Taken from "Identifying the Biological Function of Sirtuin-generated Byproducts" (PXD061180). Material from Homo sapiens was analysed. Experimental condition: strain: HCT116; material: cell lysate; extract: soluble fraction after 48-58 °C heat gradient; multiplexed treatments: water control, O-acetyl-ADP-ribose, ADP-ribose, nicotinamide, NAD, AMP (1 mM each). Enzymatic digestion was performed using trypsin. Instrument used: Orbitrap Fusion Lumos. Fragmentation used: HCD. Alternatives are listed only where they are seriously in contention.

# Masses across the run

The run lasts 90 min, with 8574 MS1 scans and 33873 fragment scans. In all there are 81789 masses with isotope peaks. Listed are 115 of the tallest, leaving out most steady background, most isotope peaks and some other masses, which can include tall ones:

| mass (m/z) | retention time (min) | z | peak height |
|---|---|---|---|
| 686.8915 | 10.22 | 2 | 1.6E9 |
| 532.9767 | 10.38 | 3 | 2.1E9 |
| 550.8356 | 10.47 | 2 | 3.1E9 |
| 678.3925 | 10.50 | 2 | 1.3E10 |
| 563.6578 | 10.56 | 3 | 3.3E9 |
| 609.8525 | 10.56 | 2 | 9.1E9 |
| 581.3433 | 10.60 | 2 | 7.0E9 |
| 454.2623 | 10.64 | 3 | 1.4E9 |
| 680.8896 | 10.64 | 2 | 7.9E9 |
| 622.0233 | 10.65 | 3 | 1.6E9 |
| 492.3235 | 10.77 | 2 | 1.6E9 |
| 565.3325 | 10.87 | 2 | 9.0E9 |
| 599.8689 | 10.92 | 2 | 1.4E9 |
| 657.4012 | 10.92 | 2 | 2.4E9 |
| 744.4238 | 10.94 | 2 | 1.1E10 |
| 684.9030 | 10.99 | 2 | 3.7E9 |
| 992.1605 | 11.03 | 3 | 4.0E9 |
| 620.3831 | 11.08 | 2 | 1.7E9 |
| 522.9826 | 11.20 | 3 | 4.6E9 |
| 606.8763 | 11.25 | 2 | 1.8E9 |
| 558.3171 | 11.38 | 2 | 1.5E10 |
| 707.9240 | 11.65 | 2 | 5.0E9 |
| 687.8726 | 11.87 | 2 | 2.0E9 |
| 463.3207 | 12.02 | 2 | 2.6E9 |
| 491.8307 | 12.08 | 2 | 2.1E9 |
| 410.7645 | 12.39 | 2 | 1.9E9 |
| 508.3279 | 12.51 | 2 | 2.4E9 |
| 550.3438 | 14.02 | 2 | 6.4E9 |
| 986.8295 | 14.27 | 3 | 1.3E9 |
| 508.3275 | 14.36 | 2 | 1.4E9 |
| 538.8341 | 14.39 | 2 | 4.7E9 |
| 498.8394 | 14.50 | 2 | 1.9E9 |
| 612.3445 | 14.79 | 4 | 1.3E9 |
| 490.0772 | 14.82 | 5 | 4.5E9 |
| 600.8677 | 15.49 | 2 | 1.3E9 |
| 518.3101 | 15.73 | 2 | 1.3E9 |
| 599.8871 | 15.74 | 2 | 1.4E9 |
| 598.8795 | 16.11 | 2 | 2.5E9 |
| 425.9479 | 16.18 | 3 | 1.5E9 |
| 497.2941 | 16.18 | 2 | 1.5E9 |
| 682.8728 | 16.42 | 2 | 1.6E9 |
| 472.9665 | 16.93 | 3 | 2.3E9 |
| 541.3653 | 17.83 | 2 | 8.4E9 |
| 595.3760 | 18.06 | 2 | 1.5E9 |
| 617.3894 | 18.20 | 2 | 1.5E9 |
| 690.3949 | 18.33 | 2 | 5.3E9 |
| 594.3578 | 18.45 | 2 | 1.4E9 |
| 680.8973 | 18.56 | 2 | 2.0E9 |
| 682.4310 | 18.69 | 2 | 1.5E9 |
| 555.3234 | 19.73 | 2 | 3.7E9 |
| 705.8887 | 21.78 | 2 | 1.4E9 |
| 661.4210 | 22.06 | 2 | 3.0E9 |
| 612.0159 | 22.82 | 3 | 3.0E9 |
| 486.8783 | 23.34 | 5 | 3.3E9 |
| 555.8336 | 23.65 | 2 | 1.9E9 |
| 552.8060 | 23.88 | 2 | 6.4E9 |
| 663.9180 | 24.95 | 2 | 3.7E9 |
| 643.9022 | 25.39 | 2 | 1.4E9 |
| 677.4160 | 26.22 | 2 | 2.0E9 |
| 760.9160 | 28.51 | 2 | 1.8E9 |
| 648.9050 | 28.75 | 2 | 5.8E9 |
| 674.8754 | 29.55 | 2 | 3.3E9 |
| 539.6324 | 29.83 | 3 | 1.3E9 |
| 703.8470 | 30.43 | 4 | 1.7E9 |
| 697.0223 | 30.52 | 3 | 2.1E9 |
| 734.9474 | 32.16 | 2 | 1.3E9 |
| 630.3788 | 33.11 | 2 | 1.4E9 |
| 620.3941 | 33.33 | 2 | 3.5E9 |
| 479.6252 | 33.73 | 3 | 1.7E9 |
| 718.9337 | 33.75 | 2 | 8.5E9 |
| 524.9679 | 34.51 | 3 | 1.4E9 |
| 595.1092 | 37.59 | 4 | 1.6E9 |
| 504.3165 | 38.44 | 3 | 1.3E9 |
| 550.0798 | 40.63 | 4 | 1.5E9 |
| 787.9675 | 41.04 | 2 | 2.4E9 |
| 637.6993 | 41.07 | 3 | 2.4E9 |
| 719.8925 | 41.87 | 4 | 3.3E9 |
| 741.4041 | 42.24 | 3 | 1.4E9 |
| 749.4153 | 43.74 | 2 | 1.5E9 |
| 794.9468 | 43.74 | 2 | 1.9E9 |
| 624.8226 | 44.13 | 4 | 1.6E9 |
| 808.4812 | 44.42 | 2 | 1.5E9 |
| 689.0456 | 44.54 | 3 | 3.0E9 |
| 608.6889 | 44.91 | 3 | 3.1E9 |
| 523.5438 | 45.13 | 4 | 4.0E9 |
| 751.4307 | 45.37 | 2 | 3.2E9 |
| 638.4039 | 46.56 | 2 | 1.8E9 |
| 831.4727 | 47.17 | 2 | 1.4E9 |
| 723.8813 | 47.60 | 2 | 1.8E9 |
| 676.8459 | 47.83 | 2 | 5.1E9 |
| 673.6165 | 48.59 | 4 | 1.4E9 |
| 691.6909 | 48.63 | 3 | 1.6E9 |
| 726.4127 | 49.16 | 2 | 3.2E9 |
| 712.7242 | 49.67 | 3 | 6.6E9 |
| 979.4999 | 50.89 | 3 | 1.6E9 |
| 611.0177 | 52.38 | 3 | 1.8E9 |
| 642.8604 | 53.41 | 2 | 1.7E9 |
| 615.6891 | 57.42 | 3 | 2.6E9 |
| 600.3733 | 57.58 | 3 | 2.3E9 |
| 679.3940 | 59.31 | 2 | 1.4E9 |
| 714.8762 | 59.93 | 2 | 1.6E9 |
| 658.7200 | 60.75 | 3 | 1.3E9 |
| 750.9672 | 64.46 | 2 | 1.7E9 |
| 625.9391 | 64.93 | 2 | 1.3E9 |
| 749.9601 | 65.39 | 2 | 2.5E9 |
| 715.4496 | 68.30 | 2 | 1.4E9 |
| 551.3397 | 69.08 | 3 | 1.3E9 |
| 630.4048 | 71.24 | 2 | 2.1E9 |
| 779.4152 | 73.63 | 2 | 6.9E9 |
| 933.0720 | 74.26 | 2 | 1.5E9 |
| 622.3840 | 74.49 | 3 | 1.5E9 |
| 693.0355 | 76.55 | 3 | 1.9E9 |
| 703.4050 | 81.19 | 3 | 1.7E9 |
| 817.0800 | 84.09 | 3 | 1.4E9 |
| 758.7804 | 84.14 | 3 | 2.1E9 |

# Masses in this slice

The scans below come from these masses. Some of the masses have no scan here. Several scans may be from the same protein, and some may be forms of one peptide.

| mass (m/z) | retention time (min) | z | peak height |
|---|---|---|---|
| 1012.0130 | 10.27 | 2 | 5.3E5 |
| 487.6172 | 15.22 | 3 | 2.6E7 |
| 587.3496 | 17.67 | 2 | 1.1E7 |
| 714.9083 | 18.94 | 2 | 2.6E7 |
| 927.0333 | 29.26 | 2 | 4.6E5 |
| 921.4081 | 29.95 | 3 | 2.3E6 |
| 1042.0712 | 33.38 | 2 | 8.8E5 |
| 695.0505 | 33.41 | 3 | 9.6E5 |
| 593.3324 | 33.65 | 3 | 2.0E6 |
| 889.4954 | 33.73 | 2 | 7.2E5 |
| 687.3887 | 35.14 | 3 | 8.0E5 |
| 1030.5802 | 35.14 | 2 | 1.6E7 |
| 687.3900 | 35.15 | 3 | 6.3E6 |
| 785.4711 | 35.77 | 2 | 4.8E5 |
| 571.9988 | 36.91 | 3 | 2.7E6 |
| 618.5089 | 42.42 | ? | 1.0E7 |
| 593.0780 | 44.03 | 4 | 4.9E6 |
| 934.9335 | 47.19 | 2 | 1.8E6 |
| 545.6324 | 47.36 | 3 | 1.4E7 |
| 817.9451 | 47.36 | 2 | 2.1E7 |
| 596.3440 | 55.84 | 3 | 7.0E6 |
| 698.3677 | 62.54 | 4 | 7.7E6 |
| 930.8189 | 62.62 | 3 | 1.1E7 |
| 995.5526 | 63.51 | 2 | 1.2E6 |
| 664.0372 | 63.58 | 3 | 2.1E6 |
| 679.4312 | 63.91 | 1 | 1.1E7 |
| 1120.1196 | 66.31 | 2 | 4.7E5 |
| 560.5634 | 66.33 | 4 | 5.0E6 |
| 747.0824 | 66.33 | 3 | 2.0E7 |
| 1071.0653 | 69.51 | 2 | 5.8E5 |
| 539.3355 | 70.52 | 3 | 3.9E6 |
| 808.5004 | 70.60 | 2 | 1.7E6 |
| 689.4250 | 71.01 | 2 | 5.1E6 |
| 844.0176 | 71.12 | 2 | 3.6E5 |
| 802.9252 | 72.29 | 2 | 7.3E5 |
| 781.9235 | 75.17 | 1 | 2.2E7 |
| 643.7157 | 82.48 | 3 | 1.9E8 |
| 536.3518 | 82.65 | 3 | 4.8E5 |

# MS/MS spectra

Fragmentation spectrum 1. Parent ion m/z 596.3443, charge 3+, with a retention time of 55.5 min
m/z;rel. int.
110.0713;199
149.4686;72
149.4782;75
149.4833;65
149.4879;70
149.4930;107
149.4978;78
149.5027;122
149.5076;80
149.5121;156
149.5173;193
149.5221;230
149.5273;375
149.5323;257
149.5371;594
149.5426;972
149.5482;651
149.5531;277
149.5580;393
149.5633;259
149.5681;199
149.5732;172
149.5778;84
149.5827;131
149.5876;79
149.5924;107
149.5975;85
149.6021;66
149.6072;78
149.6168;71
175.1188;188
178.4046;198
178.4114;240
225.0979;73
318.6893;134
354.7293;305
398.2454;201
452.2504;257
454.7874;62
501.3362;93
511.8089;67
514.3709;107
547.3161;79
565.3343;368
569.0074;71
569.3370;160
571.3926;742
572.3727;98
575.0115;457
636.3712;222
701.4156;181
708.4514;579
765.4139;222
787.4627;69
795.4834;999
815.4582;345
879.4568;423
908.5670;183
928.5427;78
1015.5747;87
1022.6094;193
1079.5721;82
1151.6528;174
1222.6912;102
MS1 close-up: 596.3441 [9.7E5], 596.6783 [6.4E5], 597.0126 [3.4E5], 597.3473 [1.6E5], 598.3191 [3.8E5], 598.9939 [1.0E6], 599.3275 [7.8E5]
Likeliest peptide: (+304.21)-M(+15.99)LAENISHGLLLR (prob. 0.99)
From: AMP deaminase 2 (AMPD2, Q01433)
Fragment ions:
y(1) 175.1188
y(4) 514.3709
y(5) 571.3926
y(6) 708.4514
y(6)^2 354.7293
y(7) 795.4834
y(7)^2 398.2454
y(8) 908.5670
y(8)^2 454.7874
y(9) 1022.6094
y(9)^2 511.8089
y(10) 1151.6528
y(11) 1222.6912
b(1) 452.2504
b(2) 565.3343
b(3) 636.3712
b(4) 765.4139
b(5) 879.4568
b(7) 1079.5721
b(2)-CH4SO 501.3362
b(3)-CH4SO 572.3727
b(4)-CH4SO 701.4156
b(5)-CH4SO 815.4582
b(6)-CH4SO 928.5427
b(7)-CH4SO 1015.5747
parent-CH4SO^3 575.0115
internal-SH 225.0979
Imm-H 110.0713

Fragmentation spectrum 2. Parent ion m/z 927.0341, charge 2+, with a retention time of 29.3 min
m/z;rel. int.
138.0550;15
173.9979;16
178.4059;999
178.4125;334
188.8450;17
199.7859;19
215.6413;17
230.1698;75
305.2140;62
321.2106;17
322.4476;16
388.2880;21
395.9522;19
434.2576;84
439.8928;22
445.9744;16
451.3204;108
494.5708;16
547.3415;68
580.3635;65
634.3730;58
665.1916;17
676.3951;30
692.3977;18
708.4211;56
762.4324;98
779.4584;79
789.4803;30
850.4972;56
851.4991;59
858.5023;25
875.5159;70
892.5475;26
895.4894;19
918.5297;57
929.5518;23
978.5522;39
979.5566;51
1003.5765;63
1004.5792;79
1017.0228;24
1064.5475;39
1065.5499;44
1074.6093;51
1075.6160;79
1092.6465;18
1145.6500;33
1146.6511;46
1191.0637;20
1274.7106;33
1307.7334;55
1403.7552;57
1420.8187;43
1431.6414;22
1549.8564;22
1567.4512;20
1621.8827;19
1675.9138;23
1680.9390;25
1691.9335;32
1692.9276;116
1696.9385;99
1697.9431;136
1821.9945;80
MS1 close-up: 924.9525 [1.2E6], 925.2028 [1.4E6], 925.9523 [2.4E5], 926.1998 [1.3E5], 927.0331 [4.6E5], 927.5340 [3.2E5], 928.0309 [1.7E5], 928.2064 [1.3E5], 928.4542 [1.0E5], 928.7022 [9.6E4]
Likeliest peptide: (+304.21)-ELSQLQAAQEK(+304.21) (prob. 0.99)
From: Centromere protein F (CENPF, P49454)
Fragment ions:
y(1) 451.3204
y(2) 580.3635
y(3) 708.4211
y(4) 779.4584
y(5) 850.4972
y(6) 978.5522
b(1) 434.2576
b(2) 547.3415
b(3) 634.3730
b(4) 762.4324
b(5) 875.5159
b(6) 1003.5765
b(7) 1074.6093
b(8) 1145.6500
parent-NH3^2 918.5297
cleaved tag 305.2140
y(5) 13C 851.4991
b(6) 13C 1004.5792
b(8) 13C 1146.6511

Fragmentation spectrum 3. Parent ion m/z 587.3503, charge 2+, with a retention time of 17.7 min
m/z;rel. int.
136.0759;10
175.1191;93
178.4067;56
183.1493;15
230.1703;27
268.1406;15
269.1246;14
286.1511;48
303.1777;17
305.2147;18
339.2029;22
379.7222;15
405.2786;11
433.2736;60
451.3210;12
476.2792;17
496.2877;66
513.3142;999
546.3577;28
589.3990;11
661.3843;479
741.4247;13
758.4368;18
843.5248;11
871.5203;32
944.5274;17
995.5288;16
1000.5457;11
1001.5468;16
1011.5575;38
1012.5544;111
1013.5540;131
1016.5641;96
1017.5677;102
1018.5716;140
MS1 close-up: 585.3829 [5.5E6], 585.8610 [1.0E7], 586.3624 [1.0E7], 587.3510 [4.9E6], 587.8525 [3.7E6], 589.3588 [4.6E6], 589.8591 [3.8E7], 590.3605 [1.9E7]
Likeliest peptide: (+304.21)-QLDPIQR (prob. 0.99)
From: Ran-binding protein 9 (RANBP9, Q96S59) (or a close relative)
Fragment ions:
y(1) 175.1191
y(2) 303.1777
y(4) 513.3142
y(6) 741.4247
b(1) 433.2736
b(2) 546.3577
b(3) 661.3843
b(4) 758.4368
b(5) 871.5203
y(2)-NH3 286.1511
y(4)-NH3 496.2877
a(1) 405.2786
a(5) 843.5248
internal-PIQ 339.2029
cleaved tag 305.2147

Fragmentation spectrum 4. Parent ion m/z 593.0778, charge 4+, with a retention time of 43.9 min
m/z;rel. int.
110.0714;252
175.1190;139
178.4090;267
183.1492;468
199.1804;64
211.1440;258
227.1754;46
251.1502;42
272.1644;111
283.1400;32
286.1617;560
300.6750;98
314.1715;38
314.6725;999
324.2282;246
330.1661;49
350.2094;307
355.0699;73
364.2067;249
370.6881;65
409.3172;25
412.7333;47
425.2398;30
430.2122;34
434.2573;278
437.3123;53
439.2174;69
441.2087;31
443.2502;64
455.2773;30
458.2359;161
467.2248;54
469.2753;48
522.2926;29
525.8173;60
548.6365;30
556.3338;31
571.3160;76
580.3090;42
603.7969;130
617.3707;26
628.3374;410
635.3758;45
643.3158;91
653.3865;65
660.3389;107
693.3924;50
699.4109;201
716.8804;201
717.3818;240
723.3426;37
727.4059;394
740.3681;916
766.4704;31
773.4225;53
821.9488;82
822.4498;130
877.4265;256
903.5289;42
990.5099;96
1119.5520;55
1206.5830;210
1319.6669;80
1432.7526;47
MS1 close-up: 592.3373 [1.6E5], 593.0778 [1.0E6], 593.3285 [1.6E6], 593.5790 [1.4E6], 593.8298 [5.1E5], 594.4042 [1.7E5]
Likeliest peptide: (+304.21)-EHGVPILISEIHPGQPADR (prob. 0.99)
From: Golgi-associated PDZ and coiled-coil motif-containing protein (GOPC, Q9HD26)
Fragment ions:
y(1) 175.1190
y(4) 458.2359
y(6) 643.3158
y(7) 740.3681
y(7)^2 370.6881
y(8) 877.4265
y(8)^2 439.2174
y(9) 990.5099
y(10) 1119.5520
y(11) 1206.5830
y(11)^2 603.7969
y(12) 1319.6669
y(12)^2 660.3389
y(13) 1432.7526
y(13)^2 716.8804
y(14)^2 773.4225
y(15)^2 821.9488
b(1) 434.2573
b(2) 571.3160
b(2)^2 286.1617
b(3) 628.3374
b(3)^2 314.6725
b(4) 727.4059
b(4)^2 364.2067
b(5)^2 412.7333
b(6)^2 469.2753
b(7)^2 525.8173
y(4)-NH3 441.2087
y(7)-NH3 723.3426
y(8)-H2O^2 430.2122
a(4) 699.4109
internal-PI-CO 183.1492
internal-IL-CO 199.1804
internal-PI 211.1440
internal-IL 227.1754
internal-IH 251.1502
internal-PGQ 283.1400
internal-PIL 324.2282
internal-ISE 330.1661
internal-PILI 437.3123
internal-LISE 443.2502
internal-SEIH 467.2248
internal-PILISE 653.3865
Imm-H 110.0714
y(13)^2 13C 717.3818
y(15)^2 13C 822.4498

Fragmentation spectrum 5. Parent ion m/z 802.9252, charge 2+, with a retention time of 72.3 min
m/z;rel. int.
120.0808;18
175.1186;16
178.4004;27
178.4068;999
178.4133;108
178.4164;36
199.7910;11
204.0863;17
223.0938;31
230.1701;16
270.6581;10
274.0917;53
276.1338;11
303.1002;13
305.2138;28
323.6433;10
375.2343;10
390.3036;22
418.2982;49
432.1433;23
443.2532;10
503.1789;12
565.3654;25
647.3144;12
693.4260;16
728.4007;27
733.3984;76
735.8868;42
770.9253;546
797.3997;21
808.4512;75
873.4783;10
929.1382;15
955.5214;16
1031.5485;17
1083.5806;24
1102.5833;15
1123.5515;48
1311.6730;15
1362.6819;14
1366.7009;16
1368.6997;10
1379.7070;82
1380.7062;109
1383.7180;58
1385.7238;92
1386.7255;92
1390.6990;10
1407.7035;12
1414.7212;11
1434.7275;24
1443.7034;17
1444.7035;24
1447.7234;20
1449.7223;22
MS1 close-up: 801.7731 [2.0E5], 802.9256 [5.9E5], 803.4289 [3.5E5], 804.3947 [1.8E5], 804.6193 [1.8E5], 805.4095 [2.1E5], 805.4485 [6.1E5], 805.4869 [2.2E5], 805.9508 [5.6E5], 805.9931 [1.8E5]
Likeliest peptide: (+304.21)-LFQDFQM(+15.99)LSR (prob. 0.90)
From: Transcriptional regulator ATRX (ATRX, P46100)
Fragment ions:
y(1) 175.1186
y(3) 375.2343
y(6) 797.3997
b(1) 418.2982
b(2) 565.3654
b(3) 693.4260
b(4) 808.4512
b(5) 955.5214
b(6) 1083.5806
y(6)-CH4SO 733.3984
y(9)-CH4SO 1123.5515
a(1) 390.3036
parent-CH4SO^2 770.9253
Imm-F 120.0808
cleaved tag 305.2138

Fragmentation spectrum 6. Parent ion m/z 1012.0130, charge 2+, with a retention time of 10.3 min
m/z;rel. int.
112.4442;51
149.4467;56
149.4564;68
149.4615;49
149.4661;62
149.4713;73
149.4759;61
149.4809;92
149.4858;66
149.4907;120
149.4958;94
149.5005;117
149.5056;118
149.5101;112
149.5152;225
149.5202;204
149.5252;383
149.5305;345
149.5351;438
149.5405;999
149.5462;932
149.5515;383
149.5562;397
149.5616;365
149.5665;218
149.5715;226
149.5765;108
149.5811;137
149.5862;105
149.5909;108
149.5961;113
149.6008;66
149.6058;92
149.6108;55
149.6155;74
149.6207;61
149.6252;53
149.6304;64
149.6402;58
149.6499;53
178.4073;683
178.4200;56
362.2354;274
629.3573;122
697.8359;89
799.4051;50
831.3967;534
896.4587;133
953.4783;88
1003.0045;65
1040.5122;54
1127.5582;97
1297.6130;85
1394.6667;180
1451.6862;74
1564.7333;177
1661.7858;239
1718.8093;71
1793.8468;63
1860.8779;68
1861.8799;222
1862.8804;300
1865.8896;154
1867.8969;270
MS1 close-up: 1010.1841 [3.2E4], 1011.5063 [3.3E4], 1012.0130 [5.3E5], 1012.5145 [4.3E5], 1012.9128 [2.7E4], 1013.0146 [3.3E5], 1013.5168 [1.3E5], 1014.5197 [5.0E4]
Likeliest peptide: (+304.21)-GPP(+15.99)GPP(+15.99)GSSGPP(+15.99)GPAGATGR (prob. 0.70); other (prob. 0.30)
From: Collagen alpha-4(IV) chain (COL4A4, P53420), if the peptide is right
Fragment ions:
y(9) 799.4051
y(10) 896.4587
y(11) 953.4783
y(12) 1040.5122
y(15) 1297.6130
y(16)^2 697.8359
y(17) 1451.6862
y(18) 1564.7333
y(19) 1661.7858
y(19)^2 831.3967
b(1) 362.2354
b(4) 629.3573
b(10) 1127.5582
parent-H2O^2 1003.0045

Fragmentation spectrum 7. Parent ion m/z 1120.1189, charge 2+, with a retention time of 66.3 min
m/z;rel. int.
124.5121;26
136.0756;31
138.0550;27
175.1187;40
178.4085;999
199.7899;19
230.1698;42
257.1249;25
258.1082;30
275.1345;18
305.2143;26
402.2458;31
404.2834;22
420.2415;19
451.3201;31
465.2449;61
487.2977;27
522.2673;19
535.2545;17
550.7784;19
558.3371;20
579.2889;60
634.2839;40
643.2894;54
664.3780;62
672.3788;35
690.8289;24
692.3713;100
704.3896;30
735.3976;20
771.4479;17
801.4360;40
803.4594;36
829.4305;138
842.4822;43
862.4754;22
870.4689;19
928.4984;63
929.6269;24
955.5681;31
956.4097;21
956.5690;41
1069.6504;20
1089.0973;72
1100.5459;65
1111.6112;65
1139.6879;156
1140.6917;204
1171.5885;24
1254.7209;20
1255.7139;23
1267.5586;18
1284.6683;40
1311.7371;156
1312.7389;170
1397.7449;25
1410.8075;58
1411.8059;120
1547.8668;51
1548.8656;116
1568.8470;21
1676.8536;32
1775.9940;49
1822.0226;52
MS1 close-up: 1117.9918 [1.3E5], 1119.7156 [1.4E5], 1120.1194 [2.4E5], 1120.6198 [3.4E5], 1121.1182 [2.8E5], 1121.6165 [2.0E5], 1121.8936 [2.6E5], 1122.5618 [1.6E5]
Likeliest peptide: (+304.21)-C(+57.02)GGLHVGDAILAVNGVNLR (prob. 0.99)
From: Golgi-associated PDZ and coiled-coil motif-containing protein (GOPC, Q9HD26)
Fragment ions:
y(1) 175.1187
y(3) 402.2458
y(5) 558.3371
y(6) 672.3788
y(7) 771.4479
y(8) 842.4822
y(9) 955.5681
y(11) 1139.6879
y(12) 1254.7209
y(13) 1311.7371
y(14) 1410.8075
y(15) 1547.8668
b(1) 465.2449
b(2) 522.2673
b(3) 579.2889
b(4) 692.3713
b(5) 829.4305
b(6) 928.4984
b(8) 1100.5459
b(9) 1171.5885
b(10) 1284.6683
b(11) 1397.7449
a(4) 664.3780
a(5) 801.4360
parent-NH3^2 1111.6112
cleaved tag 305.2143
y(11) 13C 1140.6917
y(12) 13C 1255.7139
y(13) 13C 1312.7389

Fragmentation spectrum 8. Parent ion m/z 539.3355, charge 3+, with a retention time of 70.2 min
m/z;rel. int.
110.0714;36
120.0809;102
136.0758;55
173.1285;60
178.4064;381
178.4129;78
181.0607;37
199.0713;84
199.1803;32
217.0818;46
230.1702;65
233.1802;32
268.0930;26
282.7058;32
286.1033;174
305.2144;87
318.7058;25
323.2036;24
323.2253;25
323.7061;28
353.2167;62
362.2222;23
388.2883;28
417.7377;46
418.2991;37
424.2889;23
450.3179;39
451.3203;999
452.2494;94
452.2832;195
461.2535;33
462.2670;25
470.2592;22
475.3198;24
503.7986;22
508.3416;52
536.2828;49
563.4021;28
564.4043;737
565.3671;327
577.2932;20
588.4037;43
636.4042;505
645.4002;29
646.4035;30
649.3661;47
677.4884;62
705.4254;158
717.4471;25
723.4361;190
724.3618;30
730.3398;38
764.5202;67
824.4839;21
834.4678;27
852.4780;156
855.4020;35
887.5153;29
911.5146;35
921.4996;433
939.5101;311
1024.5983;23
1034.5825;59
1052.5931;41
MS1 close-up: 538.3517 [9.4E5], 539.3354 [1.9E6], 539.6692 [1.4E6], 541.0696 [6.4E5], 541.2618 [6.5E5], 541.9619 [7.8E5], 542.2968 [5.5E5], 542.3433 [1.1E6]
Likeliest peptide: (+304.21)-FLASESLIK(+304.21) (prob. 0.99)
From: Large ribosomal subunit protein uL1 (RPL10A, P62906)
Fragment ions:
y(1) 451.3203
y(2) 564.4043
y(2)^2 282.7058
y(3) 677.4884
y(4) 764.5202
b(1) 452.2832
b(2) 565.3671
b(3) 636.4042
b(4) 723.4361
b(5) 852.4780
b(6) 939.5101
b(7) 1052.5931
b(4)-H2O 705.4254
b(5)-H2O 834.4678
b(6)-H2O 921.4996
b(7)-H2O 1034.5825
a(1) 424.2889
a(5) 824.4839
a(6) 911.5146
a(7) 1024.5983
internal-SE-H2O 199.0713
internal-SE 217.0818
Imm-F 120.0809
cleaved tag 305.2144

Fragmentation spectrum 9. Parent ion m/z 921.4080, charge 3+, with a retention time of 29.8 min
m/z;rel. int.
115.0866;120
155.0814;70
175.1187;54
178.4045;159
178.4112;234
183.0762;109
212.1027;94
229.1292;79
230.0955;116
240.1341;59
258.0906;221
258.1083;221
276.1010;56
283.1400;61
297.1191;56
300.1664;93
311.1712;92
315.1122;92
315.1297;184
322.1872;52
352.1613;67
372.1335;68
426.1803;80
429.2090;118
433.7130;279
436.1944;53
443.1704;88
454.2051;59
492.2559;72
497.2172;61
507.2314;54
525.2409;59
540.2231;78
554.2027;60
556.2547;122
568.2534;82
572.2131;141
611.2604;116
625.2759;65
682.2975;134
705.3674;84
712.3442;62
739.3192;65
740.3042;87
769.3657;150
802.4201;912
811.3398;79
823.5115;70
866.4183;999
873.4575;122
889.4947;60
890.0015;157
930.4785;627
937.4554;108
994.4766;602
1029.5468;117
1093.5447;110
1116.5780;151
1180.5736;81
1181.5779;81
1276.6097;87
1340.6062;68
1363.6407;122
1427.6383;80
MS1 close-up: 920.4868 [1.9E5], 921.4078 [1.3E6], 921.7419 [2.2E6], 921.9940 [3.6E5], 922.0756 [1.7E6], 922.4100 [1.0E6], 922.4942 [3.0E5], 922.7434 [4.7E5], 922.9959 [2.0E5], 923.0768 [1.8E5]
Likeliest peptide: (+42.01)-SAGGPC(+57.02)PAAAGGGPGGASC(+57.02)SVGAPGGVSM(+15.99)FR (prob. 0.99)
From: Golgi-associated PDZ and coiled-coil motif-containing protein (GOPC, Q9HD26)
Fragment ions:
y(1) 175.1187
y(2) 322.1872
y(4) 556.2547
y(6) 712.3442
y(7) 769.3657
y(8) 866.4183
y(8)^2 433.7130
y(9) 937.4554
y(10) 994.4766
y(11) 1093.5447
y(12) 1180.5736
y(13) 1340.6062
y(14) 1427.6383
b(3) 258.1083
b(4) 315.1297
b(6) 572.2131
b(8) 740.3042
b(9) 811.3398
y(4)-CH4SO 492.2559
y(7)-CH4SO 705.3674
y(8)-CH4SO 802.4201
y(9)-CH4SO 873.4575
y(10)-CH4SO 930.4785
y(11)-CH4SO 1029.5468
y(12)-CH4SO 1116.5780
y(13)-CH4SO 1276.6097
y(14)-CH4SO 1363.6407
b(2)-H2O 183.0762
b(4)-H2O 297.1191
b(6)-H2O 554.2027
internal-GP 155.0814
internal-GGP 212.1027
internal-PC(+57.02)-CO 230.0955
internal-PAA 240.1341
internal-PC(+57.02) 258.0906
internal-AGGP 283.1400
internal-PAAA 311.1712
internal-GPC(+57.02) 315.1122
internal-GGPC(+57.02) 372.1335
internal-PC(+57.02)PA 426.1803
internal-PC(+57.02)PAA 497.2172
internal-PC(+57.02)PAAA 568.2534
y(12) 13C 1181.5779

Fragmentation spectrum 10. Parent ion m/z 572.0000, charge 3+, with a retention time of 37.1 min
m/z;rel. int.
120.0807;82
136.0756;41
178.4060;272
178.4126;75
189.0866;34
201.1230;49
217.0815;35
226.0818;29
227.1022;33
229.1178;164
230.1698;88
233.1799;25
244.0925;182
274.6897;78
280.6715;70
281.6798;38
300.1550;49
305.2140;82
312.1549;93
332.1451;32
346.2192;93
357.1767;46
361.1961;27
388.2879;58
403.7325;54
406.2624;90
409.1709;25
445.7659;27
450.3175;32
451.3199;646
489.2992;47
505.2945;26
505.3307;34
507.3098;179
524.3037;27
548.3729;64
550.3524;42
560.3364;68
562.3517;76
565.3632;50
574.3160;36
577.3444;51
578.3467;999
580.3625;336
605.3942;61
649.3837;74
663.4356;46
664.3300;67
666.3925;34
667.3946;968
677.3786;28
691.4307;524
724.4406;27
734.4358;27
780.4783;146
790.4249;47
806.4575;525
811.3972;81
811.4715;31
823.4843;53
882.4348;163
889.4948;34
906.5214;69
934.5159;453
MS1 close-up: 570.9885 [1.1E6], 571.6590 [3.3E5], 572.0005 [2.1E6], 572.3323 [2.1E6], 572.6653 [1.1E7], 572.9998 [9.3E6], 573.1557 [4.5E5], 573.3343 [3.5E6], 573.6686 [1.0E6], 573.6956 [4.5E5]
Likeliest peptide: (+304.21)-TTALDQLSEK(+304.21) (prob. 0.99)
From: Centromere protein F (CENPF, P49454)
Fragment ions:
y(1) 451.3199
y(2) 580.3625
y(3) 667.3946
y(4) 780.4783
b(1) 406.2624
b(2) 507.3098
b(3) 578.3467
b(4) 691.4307
b(5) 806.4575
b(6) 934.5159
y(2)-H2O 562.3517
y(2)-H2O^2 281.6798
y(3)-H2O 649.3837
y(5)-H2O^2 445.7659
b(2)-H2O 489.2992
b(3)-H2O 560.3364
a(3) 550.3524
a(4) 663.4356
a(6) 906.5214
internal-SE-CO 189.0866
internal-LS 201.1230
internal-SE 217.0815
internal-LD 229.1178
internal-DQ 244.0925
internal-ALD 300.1550
internal-LDQ 357.1767
cleaved tag 305.2140

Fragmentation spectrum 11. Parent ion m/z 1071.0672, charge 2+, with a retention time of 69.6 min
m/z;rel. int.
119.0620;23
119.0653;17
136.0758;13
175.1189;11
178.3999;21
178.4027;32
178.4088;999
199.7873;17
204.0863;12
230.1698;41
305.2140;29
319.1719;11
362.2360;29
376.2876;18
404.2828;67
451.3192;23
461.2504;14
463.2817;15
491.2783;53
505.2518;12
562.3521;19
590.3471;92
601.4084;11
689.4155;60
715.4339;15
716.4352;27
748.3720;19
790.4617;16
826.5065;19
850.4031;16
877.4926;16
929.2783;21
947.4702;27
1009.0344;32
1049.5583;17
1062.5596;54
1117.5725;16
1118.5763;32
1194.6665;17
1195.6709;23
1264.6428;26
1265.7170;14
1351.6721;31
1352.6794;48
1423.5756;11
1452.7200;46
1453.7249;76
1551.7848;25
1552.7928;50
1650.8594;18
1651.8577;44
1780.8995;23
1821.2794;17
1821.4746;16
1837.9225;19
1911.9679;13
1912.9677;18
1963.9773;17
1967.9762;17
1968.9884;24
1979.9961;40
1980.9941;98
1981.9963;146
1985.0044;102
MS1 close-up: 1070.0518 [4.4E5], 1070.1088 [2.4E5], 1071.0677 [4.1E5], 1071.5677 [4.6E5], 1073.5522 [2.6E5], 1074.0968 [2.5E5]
Likeliest peptide: (+304.21)-GEVVTSFGLAQGVSWSGR (prob. 0.99)
From: DNA polymerase alpha subunit B (POLA2, Q14181)
Fragment ions:
y(1) 175.1189
y(3) 319.1719
y(4) 505.2518
y(7) 748.3720
y(9) 947.4702
y(11) 1117.5725
y(12) 1264.6428
y(13) 1351.6721
y(14) 1452.7200
y(15) 1551.7848
y(16) 1650.8594
b(1) 362.2360
b(2) 491.2783
b(3) 590.3471
b(4) 689.4155
b(5) 790.4617
b(6) 877.4926
b(9) 1194.6665
b(10) 1265.7170
a(2) 463.2817
a(3) 562.3521
parent-NH3^2 1062.5596
cleaved tag 305.2140
b(9) 13C 1195.6709
y(13) 13C 1352.6794
y(14) 13C 1453.7249

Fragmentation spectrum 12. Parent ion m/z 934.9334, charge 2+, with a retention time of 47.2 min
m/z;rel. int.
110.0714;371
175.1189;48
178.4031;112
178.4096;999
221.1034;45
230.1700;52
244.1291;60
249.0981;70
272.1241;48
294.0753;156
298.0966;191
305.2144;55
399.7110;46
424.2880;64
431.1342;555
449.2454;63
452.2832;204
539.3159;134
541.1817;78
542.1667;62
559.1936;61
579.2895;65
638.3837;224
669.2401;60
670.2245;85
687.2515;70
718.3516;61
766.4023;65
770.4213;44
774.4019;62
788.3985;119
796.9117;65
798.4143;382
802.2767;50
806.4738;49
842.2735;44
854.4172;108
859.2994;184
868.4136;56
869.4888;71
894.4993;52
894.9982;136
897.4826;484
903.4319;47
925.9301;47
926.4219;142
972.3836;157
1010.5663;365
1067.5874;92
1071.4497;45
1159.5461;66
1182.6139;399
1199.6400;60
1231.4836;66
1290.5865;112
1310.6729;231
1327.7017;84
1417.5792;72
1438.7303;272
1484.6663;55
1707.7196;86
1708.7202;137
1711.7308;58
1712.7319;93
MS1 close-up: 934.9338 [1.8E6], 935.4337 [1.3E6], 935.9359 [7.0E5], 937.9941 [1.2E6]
Likeliest peptide: (+304.21)-FSVC(+57.02)VLGDQQHC(+57.02)D (prob. 0.99)
From: Large ribosomal subunit protein uL1 (RPL10A, P62906)
Fragment ions:
y(2) 294.0753
y(3) 431.1342
y(4) 559.1936
y(5) 687.2515
y(6) 802.2767
y(7) 859.2994
y(8) 972.3836
y(9) 1071.4497
y(10) 1231.4836
y(12) 1417.5792
b(1) 452.2832
b(2) 539.3159
b(3) 638.3837
b(4) 798.4143
b(5) 897.4826
b(6) 1010.5663
b(7) 1067.5874
b(8) 1182.6139
b(9) 1310.6729
b(10) 1438.7303
b(11)^2 788.3985
b(12)^2 868.4136
y(4)-H2O 541.1817
y(4)-NH3 542.1667
y(5)-H2O 669.2401
y(5)-NH3 670.2245
y(7)-NH3 842.2735
a(1) 424.2880
a(4) 770.4213
a(5) 869.4888
parent-H2O^2 925.9301
parent-NH3^2 926.4219
internal-HC(+57.02) 298.0966
Imm-H 110.0714
cleaved tag 305.2144

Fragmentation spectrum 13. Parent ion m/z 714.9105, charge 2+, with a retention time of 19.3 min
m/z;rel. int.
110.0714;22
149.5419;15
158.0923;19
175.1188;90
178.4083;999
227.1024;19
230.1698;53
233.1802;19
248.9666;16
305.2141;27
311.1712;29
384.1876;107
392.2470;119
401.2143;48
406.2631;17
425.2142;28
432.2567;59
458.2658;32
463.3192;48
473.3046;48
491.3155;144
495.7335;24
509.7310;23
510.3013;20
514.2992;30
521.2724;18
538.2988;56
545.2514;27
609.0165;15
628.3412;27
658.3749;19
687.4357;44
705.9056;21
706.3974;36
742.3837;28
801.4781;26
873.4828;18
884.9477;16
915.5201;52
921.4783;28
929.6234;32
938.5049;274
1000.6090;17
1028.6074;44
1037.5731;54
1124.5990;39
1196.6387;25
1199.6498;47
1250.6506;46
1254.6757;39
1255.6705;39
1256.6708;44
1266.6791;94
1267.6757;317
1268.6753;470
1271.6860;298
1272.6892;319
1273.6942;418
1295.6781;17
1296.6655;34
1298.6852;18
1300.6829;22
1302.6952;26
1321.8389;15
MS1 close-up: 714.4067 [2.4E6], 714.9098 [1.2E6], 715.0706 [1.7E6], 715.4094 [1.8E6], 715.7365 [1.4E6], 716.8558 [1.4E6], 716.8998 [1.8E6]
Likeliest peptide: (+304.21)-SVPVNNLPER (prob. 0.99)
From: Centromere protein F (CENPF, P49454)
Fragment ions:
y(1) 175.1188
y(3) 401.2143
y(4) 514.2992
y(5) 628.3412
y(6) 742.3837
y(8) 938.5049
y(9) 1037.5731
b(1) 392.2470
b(2) 491.3155
b(4) 687.4357
b(5) 801.4781
b(6) 915.5201
b(7) 1028.6074
y(1)-NH3 158.0923
y(3)-NH3 384.1876
y(8)-NH3 921.4783
b(2)-H2O 473.3046
a(2) 463.3192
a(7) 1000.6090
parent-H2O^2 705.9056
parent-NH3^2 706.3974
internal-PVN 311.1712
internal-PVNN 425.2142
internal-PVNNL 538.2988
cleaved tag 305.2141

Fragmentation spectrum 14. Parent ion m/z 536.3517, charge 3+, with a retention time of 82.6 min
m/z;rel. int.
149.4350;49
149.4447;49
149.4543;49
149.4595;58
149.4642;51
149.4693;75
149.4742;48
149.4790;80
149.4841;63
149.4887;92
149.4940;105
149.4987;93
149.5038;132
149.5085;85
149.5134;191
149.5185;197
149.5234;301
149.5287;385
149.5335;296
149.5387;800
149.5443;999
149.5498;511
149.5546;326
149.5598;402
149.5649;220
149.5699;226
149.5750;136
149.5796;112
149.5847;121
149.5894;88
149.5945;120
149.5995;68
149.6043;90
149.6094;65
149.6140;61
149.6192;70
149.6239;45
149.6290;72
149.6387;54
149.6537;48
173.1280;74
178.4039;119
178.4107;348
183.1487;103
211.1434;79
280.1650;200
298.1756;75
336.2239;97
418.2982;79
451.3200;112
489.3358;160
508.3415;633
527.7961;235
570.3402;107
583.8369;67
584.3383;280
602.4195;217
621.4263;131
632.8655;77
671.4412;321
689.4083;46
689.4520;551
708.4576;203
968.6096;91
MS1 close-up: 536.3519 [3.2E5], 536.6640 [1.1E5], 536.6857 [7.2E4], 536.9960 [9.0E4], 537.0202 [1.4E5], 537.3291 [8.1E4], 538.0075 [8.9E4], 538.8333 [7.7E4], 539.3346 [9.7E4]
Likeliest peptide: (+304.21)-LALSPLSLGK(+304.21) (prob. 0.99)
From: Centromere protein F (CENPF, P49454)
Fragment ions:
y(1) 451.3200
y(2) 508.3415
y(3) 621.4263
y(4) 708.4576
b(1) 418.2982
b(2) 489.3358
b(3) 602.4195
b(4) 689.4520
b(4)-H2O 671.4412
b(7)-H2O 968.6096
internal-LSP-H2O 280.1650
internal-LSP 298.1756

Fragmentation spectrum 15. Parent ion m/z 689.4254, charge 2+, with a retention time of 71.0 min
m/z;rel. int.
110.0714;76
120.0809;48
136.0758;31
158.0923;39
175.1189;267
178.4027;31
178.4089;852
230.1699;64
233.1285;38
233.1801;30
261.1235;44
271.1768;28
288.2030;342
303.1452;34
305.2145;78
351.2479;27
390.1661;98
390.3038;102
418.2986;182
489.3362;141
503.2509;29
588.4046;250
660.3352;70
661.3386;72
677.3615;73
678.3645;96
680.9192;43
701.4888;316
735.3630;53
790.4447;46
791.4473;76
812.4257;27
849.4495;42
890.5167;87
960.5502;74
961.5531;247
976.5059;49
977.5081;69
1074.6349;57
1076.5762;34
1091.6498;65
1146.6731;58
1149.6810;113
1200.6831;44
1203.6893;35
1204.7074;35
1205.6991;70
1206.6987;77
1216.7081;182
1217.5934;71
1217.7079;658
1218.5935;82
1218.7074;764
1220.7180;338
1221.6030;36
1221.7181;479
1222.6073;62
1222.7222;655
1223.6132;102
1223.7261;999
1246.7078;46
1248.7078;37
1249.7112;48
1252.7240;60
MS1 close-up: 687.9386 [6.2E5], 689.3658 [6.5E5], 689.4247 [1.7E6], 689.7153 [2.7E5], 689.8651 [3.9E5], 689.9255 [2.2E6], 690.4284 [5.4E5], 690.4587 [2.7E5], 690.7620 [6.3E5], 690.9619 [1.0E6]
Likeliest peptide: (+304.21)-LAVLPYELR (prob. 0.99)
From: RNA-binding protein NOB1 (NOB1, Q9ULX3)
Fragment ions:
y(1) 175.1189
y(2) 288.2030
y(5) 677.3615
y(6) 790.4447
y(8) 960.5502
b(1) 418.2986
b(2) 489.3362
b(3) 588.4046
b(4) 701.4888
y(1)-NH3 158.0923
y(2)-NH3 271.1768
y(5)-NH3 660.3352
a(1) 390.3038
internal-PYE 390.1661
internal-LPYE 503.2509
Imm-Y 136.0758
cleaved tag 305.2145

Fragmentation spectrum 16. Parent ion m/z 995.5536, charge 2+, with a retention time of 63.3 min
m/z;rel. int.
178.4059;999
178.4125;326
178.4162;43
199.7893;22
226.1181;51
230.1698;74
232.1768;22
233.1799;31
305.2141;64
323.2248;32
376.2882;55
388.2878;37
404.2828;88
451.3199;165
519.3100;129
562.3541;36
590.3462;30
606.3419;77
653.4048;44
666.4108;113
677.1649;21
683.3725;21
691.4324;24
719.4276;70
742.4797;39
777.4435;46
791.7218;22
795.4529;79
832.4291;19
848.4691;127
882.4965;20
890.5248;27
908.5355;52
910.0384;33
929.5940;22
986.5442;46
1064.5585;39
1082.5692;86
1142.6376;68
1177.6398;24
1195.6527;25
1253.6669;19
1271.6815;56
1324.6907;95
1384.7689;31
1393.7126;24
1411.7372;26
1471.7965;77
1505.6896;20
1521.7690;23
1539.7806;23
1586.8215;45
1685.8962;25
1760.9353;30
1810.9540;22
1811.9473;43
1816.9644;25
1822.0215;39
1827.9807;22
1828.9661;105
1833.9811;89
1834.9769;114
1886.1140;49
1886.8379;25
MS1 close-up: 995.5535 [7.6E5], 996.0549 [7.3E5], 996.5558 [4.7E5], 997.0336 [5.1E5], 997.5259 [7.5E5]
Likeliest peptide: (+304.21)-VDSLEFSLESQK(+304.21) (prob. 0.99)
From: Centromere protein F (CENPF, P49454)
Fragment ions:
y(1) 451.3199
y(3) 666.4108
y(4) 795.4529
y(5) 908.5355
y(7) 1142.6376
y(8) 1271.6815
y(9) 1384.7689
y(10) 1471.7965
y(11) 1586.8215
b(1) 404.2828
b(2) 519.3100
b(3) 606.3419
b(4) 719.4276
b(5) 848.4691
b(7) 1082.5692
b(8) 1195.6527
b(9) 1324.6907
b(10) 1411.7372
b(11) 1539.7806
y(2)-NH3 562.3541
y(4)-H2O 777.4435
y(5)-H2O 890.5248
y(8)-H2O 1253.6669
b(7)-H2O 1064.5585
b(8)-H2O 1177.6398
b(10)-H2O 1393.7126
b(11)-H2O 1521.7690
a(1) 376.2882
a(4) 691.4324
parent-H2O^2 986.5442
cleaved tag 305.2141

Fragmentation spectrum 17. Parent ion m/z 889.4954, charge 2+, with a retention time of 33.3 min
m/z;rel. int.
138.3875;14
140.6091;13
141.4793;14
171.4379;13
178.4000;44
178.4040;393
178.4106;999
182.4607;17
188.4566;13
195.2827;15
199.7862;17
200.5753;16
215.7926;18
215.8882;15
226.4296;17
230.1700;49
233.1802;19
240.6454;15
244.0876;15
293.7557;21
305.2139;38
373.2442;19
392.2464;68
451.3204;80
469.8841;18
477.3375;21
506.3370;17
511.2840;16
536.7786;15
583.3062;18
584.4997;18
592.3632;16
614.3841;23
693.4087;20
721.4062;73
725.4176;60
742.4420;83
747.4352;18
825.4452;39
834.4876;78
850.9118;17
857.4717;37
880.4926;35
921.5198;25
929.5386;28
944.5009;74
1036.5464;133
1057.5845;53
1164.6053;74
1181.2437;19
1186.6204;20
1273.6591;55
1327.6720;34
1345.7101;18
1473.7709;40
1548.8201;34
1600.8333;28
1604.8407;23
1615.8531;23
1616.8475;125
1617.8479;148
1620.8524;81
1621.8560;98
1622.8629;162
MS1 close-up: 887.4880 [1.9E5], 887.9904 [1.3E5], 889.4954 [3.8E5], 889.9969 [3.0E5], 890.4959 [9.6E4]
Likeliest peptide: (+304.21)-SISELSDQYK(+304.21) (prob. 0.99)
From: Centromere protein F (CENPF, P49454)
Fragment ions:
y(1) 451.3204
y(2) 614.3841
y(3) 742.4420
y(4) 857.4717
y(5) 944.5009
y(6) 1057.5845
y(7) 1186.6204
y(8) 1273.6591
b(1) 392.2464
b(3) 592.3632
b(4) 721.4062
b(5) 834.4876
b(6) 921.5198
b(7) 1036.5464
b(8) 1164.6053
b(9) 1327.6720
y(3)-NH3 725.4176
a(2) 477.3375
a(4) 693.4087
parent-H2O^2 880.4926
cleaved tag 305.2139

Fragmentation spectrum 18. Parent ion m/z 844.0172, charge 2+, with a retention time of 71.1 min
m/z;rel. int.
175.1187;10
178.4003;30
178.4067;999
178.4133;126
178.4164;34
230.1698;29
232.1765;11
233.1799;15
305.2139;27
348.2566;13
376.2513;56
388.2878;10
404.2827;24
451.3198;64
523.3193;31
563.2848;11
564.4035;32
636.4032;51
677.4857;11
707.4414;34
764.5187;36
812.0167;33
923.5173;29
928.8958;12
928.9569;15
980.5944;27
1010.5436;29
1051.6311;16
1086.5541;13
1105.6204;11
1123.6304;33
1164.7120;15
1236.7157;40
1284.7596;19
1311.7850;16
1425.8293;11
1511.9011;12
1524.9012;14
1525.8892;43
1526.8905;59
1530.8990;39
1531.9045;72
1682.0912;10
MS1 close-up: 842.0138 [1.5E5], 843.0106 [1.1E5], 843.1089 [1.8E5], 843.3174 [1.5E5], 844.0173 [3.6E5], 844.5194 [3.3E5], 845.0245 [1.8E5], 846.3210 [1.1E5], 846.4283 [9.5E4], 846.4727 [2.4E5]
Against scan 8, the neutral mass is about 71.04 Da heavier. Shared peaks include scan 8's y(1), y(2), y(3) and y(4). Moved by the same mass: scan 8's b(1) to 523.3193 (b(2) here), b(2) to 636.4032 (b(3) here), b(3) to 707.4414 (b(4) here), b(5) to 923.5173 (b(6) here), b(6) to 1010.5436 (b(7) here).
Likeliest peptide: (+304.21)-AFLASESLIK(+304.21) (prob. 0.99)
From: Large ribosomal subunit protein uL1 (RPL10A, P62906)
Fragment ions:
y(1) 451.3198
y(2) 564.4035
y(3) 677.4857
y(4) 764.5187
y(6) 980.5944
y(7) 1051.6311
y(8) 1164.7120
y(9) 1311.7850
b(1) 376.2513
b(2) 523.3193
b(3) 636.4032
b(4) 707.4414
b(6) 923.5173
b(7) 1010.5436
b(8) 1123.6304
b(9) 1236.7157
b(8)-H2O 1105.6204
a(1) 348.2566
cleaved tag 305.2139

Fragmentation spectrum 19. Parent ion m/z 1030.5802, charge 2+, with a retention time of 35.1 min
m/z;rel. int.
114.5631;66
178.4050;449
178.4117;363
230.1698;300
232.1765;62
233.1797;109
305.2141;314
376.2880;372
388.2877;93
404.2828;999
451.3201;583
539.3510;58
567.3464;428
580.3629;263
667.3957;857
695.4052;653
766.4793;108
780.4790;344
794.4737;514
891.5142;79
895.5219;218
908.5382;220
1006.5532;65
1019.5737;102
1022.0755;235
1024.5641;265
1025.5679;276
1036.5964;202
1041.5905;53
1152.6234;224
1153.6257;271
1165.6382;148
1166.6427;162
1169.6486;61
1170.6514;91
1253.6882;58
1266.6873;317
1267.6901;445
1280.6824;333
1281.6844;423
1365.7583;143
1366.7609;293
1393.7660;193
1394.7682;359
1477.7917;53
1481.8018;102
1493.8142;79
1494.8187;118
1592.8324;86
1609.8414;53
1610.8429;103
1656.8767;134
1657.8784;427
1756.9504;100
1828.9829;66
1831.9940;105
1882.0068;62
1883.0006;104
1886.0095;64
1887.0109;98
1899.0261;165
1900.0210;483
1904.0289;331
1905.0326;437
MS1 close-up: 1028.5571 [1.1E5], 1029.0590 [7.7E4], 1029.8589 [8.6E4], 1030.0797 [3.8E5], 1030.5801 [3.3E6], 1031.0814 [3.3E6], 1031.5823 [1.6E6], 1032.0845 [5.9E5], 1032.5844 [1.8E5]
Likeliest peptide: (+304.21)-VYQVTEQQISEK(+304.21) (prob. 0.99)
From: Transport and Golgi organization protein 1 homolog (MIA3, Q5JRA6)
Fragment ions:
y(1) 451.3201
y(2) 580.3629
y(3) 667.3957
y(4) 780.4790
y(5) 908.5382
y(6) 1036.5964
y(7) 1165.6382
y(8) 1266.6873
y(9) 1365.7583
y(10) 1493.8142
y(11) 1656.8767
b(1) 404.2828
b(2) 567.3464
b(3) 695.4052
b(4) 794.4737
b(5) 895.5219
b(6) 1024.5641
b(7) 1152.6234
b(8) 1280.6824
b(9) 1393.7660
b(11) 1609.8414
y(5)-NH3 891.5142
y(6)-NH3 1019.5737
b(6)-H2O 1006.5532
a(1) 376.2880
a(2) 539.3510
a(4) 766.4793
parent-NH3^2 1022.0755
cleaved tag 305.2141
b(6) 13C 1025.5679
b(7) 13C 1153.6257
y(7) 13C 1166.6427
y(8) 13C 1267.6901
b(8) 13C 1281.6844
y(10) 13C 1494.8187

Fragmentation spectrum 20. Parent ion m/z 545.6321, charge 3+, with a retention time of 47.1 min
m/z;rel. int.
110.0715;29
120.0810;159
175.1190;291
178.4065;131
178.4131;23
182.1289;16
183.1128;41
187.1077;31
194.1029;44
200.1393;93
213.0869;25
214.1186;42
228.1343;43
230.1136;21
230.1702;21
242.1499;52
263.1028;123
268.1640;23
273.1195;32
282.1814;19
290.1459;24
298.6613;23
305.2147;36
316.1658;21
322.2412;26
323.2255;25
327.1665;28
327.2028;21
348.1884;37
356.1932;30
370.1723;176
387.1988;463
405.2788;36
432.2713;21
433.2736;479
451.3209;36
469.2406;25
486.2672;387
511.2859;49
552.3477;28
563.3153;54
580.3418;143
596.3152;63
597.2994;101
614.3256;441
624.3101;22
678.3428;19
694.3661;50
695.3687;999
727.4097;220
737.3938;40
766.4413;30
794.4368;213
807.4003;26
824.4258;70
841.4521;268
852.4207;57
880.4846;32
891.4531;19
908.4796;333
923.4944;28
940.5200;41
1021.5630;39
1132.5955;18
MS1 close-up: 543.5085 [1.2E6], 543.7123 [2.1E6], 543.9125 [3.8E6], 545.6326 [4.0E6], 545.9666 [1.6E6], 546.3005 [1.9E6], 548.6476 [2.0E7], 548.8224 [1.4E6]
Likeliest peptide: (+304.21)-QFDVNLQVPDR (prob. 0.99)
From: Transport and Golgi organization protein 1 homolog (MIA3, Q5JRA6)
Fragment ions:
y(1) 175.1190
y(2) 290.1459
y(3) 387.1988
y(3)^2 194.1029
y(4) 486.2672
y(5) 614.3256
y(6) 727.4097
y(7) 841.4521
y(8) 940.5200
b(1) 433.2736
b(2) 580.3418
b(3) 695.3687
b(4) 794.4368
b(5) 908.4796
b(6) 1021.5630
y(2)-NH3 273.1195
y(3)-NH3 370.1723
y(4)-NH3 469.2406
y(5)-H2O 596.3152
y(5)-NH3 597.2994
y(5)-H2O^2 298.6613
y(7)-NH3 824.4258
y(8)-NH3 923.4944
b(2)-NH3 563.3153
b(3)-NH3 678.3428
b(5)-NH3 891.4531
b(7)-NH3 1132.5955
a(1) 405.2788
a(2) 552.3477
a(4) 766.4413
a(5) 880.4846
internal-NL-CO 200.1393
internal-PD 213.0869
internal-VN 214.1186
internal-NL 228.1343
internal-LQ 242.1499
internal-FD 263.1028
internal-VNL 327.2028
internal-NLQ 356.1932
Imm-F 120.0810
cleaved tag 305.2147

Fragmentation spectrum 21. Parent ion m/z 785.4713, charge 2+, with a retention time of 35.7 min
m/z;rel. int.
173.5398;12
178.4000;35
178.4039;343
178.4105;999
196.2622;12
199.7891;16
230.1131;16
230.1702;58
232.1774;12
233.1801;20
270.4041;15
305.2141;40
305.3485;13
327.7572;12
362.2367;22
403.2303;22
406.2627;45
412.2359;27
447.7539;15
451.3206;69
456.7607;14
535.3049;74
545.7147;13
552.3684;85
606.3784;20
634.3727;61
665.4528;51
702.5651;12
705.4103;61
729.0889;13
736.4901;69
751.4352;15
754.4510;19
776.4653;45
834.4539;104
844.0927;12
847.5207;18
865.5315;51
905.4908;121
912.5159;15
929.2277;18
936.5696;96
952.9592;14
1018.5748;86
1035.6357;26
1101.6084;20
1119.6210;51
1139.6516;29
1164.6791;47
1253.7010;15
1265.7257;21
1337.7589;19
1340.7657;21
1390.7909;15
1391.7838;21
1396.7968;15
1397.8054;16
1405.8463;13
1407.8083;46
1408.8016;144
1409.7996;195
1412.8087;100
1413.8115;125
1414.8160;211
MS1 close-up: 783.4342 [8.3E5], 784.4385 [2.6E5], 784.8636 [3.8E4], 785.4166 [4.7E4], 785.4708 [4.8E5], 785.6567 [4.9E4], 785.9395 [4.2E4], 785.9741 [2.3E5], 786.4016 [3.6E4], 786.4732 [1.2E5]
Likeliest peptide: (+304.21)-TEVAEALTK(+304.21) (prob. 0.99)
From: Putative ciliary rootlet coiled-coil protein-like 1 protein (CROCCP2, Q86T23)
Fragment ions:
y(1) 451.3206
y(2) 552.3684
y(3) 665.4528
y(4) 736.4901
y(5) 865.5315
y(6) 936.5696
y(7) 1035.6357
y(8) 1164.6791
b(1) 406.2627
b(2) 535.3049
b(3) 634.3727
b(4) 705.4103
b(5) 834.4539
b(6) 905.4908
b(7) 1018.5748
b(8) 1119.6210
y(5)-H2O 847.5207
b(8)-H2O 1101.6084
a(3) 606.3784
parent-H2O^2 776.4653
cleaved tag 305.2141

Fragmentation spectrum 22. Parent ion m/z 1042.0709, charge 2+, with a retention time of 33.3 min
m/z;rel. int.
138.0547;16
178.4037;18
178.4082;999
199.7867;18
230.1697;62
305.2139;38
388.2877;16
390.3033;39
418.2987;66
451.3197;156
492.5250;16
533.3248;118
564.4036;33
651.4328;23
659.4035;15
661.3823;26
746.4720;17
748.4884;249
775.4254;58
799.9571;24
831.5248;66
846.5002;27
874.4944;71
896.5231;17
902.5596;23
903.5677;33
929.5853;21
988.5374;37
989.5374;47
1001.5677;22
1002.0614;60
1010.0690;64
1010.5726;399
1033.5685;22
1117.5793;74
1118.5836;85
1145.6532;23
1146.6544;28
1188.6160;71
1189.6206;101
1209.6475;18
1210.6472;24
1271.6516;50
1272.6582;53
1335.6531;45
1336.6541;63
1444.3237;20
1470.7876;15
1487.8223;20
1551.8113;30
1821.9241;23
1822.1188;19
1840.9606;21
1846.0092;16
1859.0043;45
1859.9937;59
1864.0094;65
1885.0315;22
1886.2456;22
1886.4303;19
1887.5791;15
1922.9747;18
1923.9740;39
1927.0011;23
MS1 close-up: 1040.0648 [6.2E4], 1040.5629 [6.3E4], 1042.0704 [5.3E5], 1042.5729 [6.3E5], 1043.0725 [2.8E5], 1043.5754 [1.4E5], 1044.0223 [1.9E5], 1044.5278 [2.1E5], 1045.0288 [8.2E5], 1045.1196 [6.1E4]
Likeliest peptide: (+304.21)-LDQNVNEAM(+15.99)PSLK(+304.21) (prob. 0.99)
From: Keratinocyte-associated transmembrane protein 2 (KCT2, Q8NC54) (or a close relative)
Fragment ions:
y(1) 451.3197
y(2) 564.4036
y(3) 651.4328
y(4) 748.4884
y(8) 1209.6475
b(1) 418.2987
b(2) 533.3248
b(3) 661.3823
b(4) 775.4254
b(5) 874.4944
b(6) 988.5374
b(7) 1117.5793
b(8) 1188.6160
b(9) 1335.6531
y(5)-CH4SO 831.5248
y(6)-CH4SO 902.5596
y(8)-CH4SO 1145.6532
b(9)-CH4SO 1271.6516
a(1) 390.3033
a(5) 846.5002
parent-CH4SO^2 1010.0690
cleaved tag 305.2139
b(7) 13C 1118.5836
y(8)-CH4SO 13C 1146.6544
b(8) 13C 1189.6206
y(8) 13C 1210.6472
b(9)-CH4SO 13C 1272.6582
b(9) 13C 1336.6541

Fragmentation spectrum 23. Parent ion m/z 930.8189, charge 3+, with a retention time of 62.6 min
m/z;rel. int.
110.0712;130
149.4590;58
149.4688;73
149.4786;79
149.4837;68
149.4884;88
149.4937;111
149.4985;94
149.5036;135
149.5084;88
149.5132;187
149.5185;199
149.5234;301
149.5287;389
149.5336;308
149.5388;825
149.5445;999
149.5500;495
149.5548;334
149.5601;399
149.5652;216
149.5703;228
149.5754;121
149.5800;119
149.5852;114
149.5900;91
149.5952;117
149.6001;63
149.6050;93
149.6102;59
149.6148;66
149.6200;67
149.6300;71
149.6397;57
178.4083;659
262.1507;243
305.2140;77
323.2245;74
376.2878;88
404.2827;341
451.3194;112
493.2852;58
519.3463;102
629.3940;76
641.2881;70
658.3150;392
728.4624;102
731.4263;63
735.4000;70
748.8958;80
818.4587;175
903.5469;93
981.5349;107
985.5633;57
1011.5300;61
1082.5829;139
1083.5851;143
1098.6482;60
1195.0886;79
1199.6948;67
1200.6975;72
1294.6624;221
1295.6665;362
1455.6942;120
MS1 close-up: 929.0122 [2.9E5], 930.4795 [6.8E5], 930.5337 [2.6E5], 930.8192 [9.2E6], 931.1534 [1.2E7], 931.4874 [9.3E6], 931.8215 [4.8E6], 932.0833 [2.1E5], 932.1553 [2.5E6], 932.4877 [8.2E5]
Likeliest peptide: (+304.21)-VPAGVQELTHC(+57.02)PDTPLLPPSDSR (prob. 0.99)
From: Isoform 6 of Ankyrin repeat and KH domain-containing protein 1 (ANKHD1, Q8IWZ3-6)
Fragment ions:
y(2) 262.1507
y(6) 658.3150
y(9) 981.5349
y(10) 1082.5829
y(12) 1294.6624
b(1) 404.2827
b(4) 629.3940
b(5) 728.4624
b(7) 985.5633
b(8) 1098.6482
b(9) 1199.6948
b(11)^2 748.8958
y(6)-NH3 641.2881
a(1) 376.2878
Imm-H 110.0712
cleaved tag 305.2140
y(10) 13C 1083.5851
b(9) 13C 1200.6975

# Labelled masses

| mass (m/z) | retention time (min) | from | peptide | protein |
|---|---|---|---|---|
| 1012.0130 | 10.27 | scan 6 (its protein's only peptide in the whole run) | (+304.21)-GPP(+15.99)GPP(+15.99)GSSGPP(+15.99)GPAGATGR (uncertain) | COL4A4, if the peptide is right (rests on one peptide) |
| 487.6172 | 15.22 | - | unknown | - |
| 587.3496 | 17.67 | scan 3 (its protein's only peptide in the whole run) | (+304.21)-QLDPIQR | RANBP9 (or a close relative) (rests on one peptide) |
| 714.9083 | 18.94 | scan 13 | (+304.21)-SVPVNNLPER | CENPF |
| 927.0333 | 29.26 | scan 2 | (+304.21)-ELSQLQAAQEK(+304.21) | CENPF |
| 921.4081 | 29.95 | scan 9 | (+42.01)-SAGGPC(+57.02)PAAAGGGPGGASC(+57.02)SVGAPGGVSM(+15.99)FR | GOPC |
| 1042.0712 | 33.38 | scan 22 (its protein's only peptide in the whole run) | (+304.21)-LDQNVNEAM(+15.99)PSLK(+304.21) | KCT2 (or a close relative) (rests on one peptide) |
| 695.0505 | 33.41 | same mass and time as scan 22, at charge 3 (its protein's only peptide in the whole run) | (+304.21)-LDQNVNEAM(+15.99)PSLK(+304.21) | KCT2 (or a close relative) (rests on one peptide) |
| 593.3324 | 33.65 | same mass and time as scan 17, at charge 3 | (+304.21)-SISELSDQYK(+304.21) | CENPF |
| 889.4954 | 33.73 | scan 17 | (+304.21)-SISELSDQYK(+304.21) | CENPF |
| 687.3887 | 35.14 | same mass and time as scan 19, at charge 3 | (+304.21)-VYQVTEQQISEK(+304.21) | MIA3 |
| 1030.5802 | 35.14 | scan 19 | (+304.21)-VYQVTEQQISEK(+304.21) | MIA3 |
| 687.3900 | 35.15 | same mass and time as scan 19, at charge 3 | (+304.21)-VYQVTEQQISEK(+304.21) | MIA3 |
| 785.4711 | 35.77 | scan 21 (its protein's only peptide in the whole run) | (+304.21)-TEVAEALTK(+304.21) | CROCCP2 (rests on one peptide) |
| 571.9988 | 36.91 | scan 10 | (+304.21)-TTALDQLSEK(+304.21) | CENPF |
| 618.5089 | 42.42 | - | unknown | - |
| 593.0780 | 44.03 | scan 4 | (+304.21)-EHGVPILISEIHPGQPADR | GOPC |
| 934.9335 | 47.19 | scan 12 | (+304.21)-FSVC(+57.02)VLGDQQHC(+57.02)D | RPL10A |
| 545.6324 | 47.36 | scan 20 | (+304.21)-QFDVNLQVPDR | MIA3 |
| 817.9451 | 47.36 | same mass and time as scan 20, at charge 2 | (+304.21)-QFDVNLQVPDR | MIA3 |
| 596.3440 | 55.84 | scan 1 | (+304.21)-M(+15.99)LAENISHGLLLR | AMPD2 |
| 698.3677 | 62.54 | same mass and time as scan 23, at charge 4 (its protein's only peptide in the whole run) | (+304.21)-VPAGVQELTHC(+57.02)PDTPLLPPSDSR | ANKHD1 (rests on one peptide) |
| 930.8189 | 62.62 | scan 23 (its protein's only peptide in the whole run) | (+304.21)-VPAGVQELTHC(+57.02)PDTPLLPPSDSR | ANKHD1 (rests on one peptide) |
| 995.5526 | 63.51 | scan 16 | (+304.21)-VDSLEFSLESQK(+304.21) | CENPF |
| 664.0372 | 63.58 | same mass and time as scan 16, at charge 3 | (+304.21)-VDSLEFSLESQK(+304.21) | CENPF |
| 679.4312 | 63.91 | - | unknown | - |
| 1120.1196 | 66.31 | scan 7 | (+304.21)-C(+57.02)GGLHVGDAILAVNGVNLR | GOPC |
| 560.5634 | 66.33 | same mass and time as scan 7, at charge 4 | (+304.21)-C(+57.02)GGLHVGDAILAVNGVNLR | GOPC |
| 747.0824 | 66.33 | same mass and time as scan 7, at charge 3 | (+304.21)-C(+57.02)GGLHVGDAILAVNGVNLR | GOPC |
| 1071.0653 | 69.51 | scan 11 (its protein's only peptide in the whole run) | (+304.21)-GEVVTSFGLAQGVSWSGR | POLA2 (rests on one peptide) |
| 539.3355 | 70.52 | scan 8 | (+304.21)-FLASESLIK(+304.21) | RPL10A |
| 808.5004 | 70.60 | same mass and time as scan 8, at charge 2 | (+304.21)-FLASESLIK(+304.21) | RPL10A |
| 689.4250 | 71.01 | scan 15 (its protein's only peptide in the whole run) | (+304.21)-LAVLPYELR | NOB1 (rests on one peptide) |
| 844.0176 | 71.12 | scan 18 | (+304.21)-AFLASESLIK(+304.21) | RPL10A |
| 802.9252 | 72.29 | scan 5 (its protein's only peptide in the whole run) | (+304.21)-LFQDFQM(+15.99)LSR | ATRX (rests on one peptide) |
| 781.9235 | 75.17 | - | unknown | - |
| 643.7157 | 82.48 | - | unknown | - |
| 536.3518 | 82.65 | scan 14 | (+304.21)-LALSPLSLGK(+304.21) | CENPF |

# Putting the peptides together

- Scans 2, 10, 13, 14, 16 and 17: 6 peptides of Centromere protein F (CENPF, P49454). These scans cover residues 832-843, 1010-1019, 1974-1983, 2815-2825, 3020-3029 and 3069-3078 of its 3114 residues.
- Scans 4, 7 and 9: 3 peptides of Golgi-associated PDZ and coiled-coil motif-containing protein (GOPC, Q9HD26). These scans cover residues 2-32 and 308-345 of its 462 residues.
- Scans 8, 12 and 18: 3 peptides of Large ribosomal subunit protein uL1 (RPL10A, P62906). These scans cover residues 63-75 and 109-118 of its 217 residues.
- Scans 19 and 20: 2 peptides of Transport and Golgi organization protein 1 homolog (MIA3, Q5JRA6). These scans cover residues 753-763 and 1208-1219 of its 1907 residues.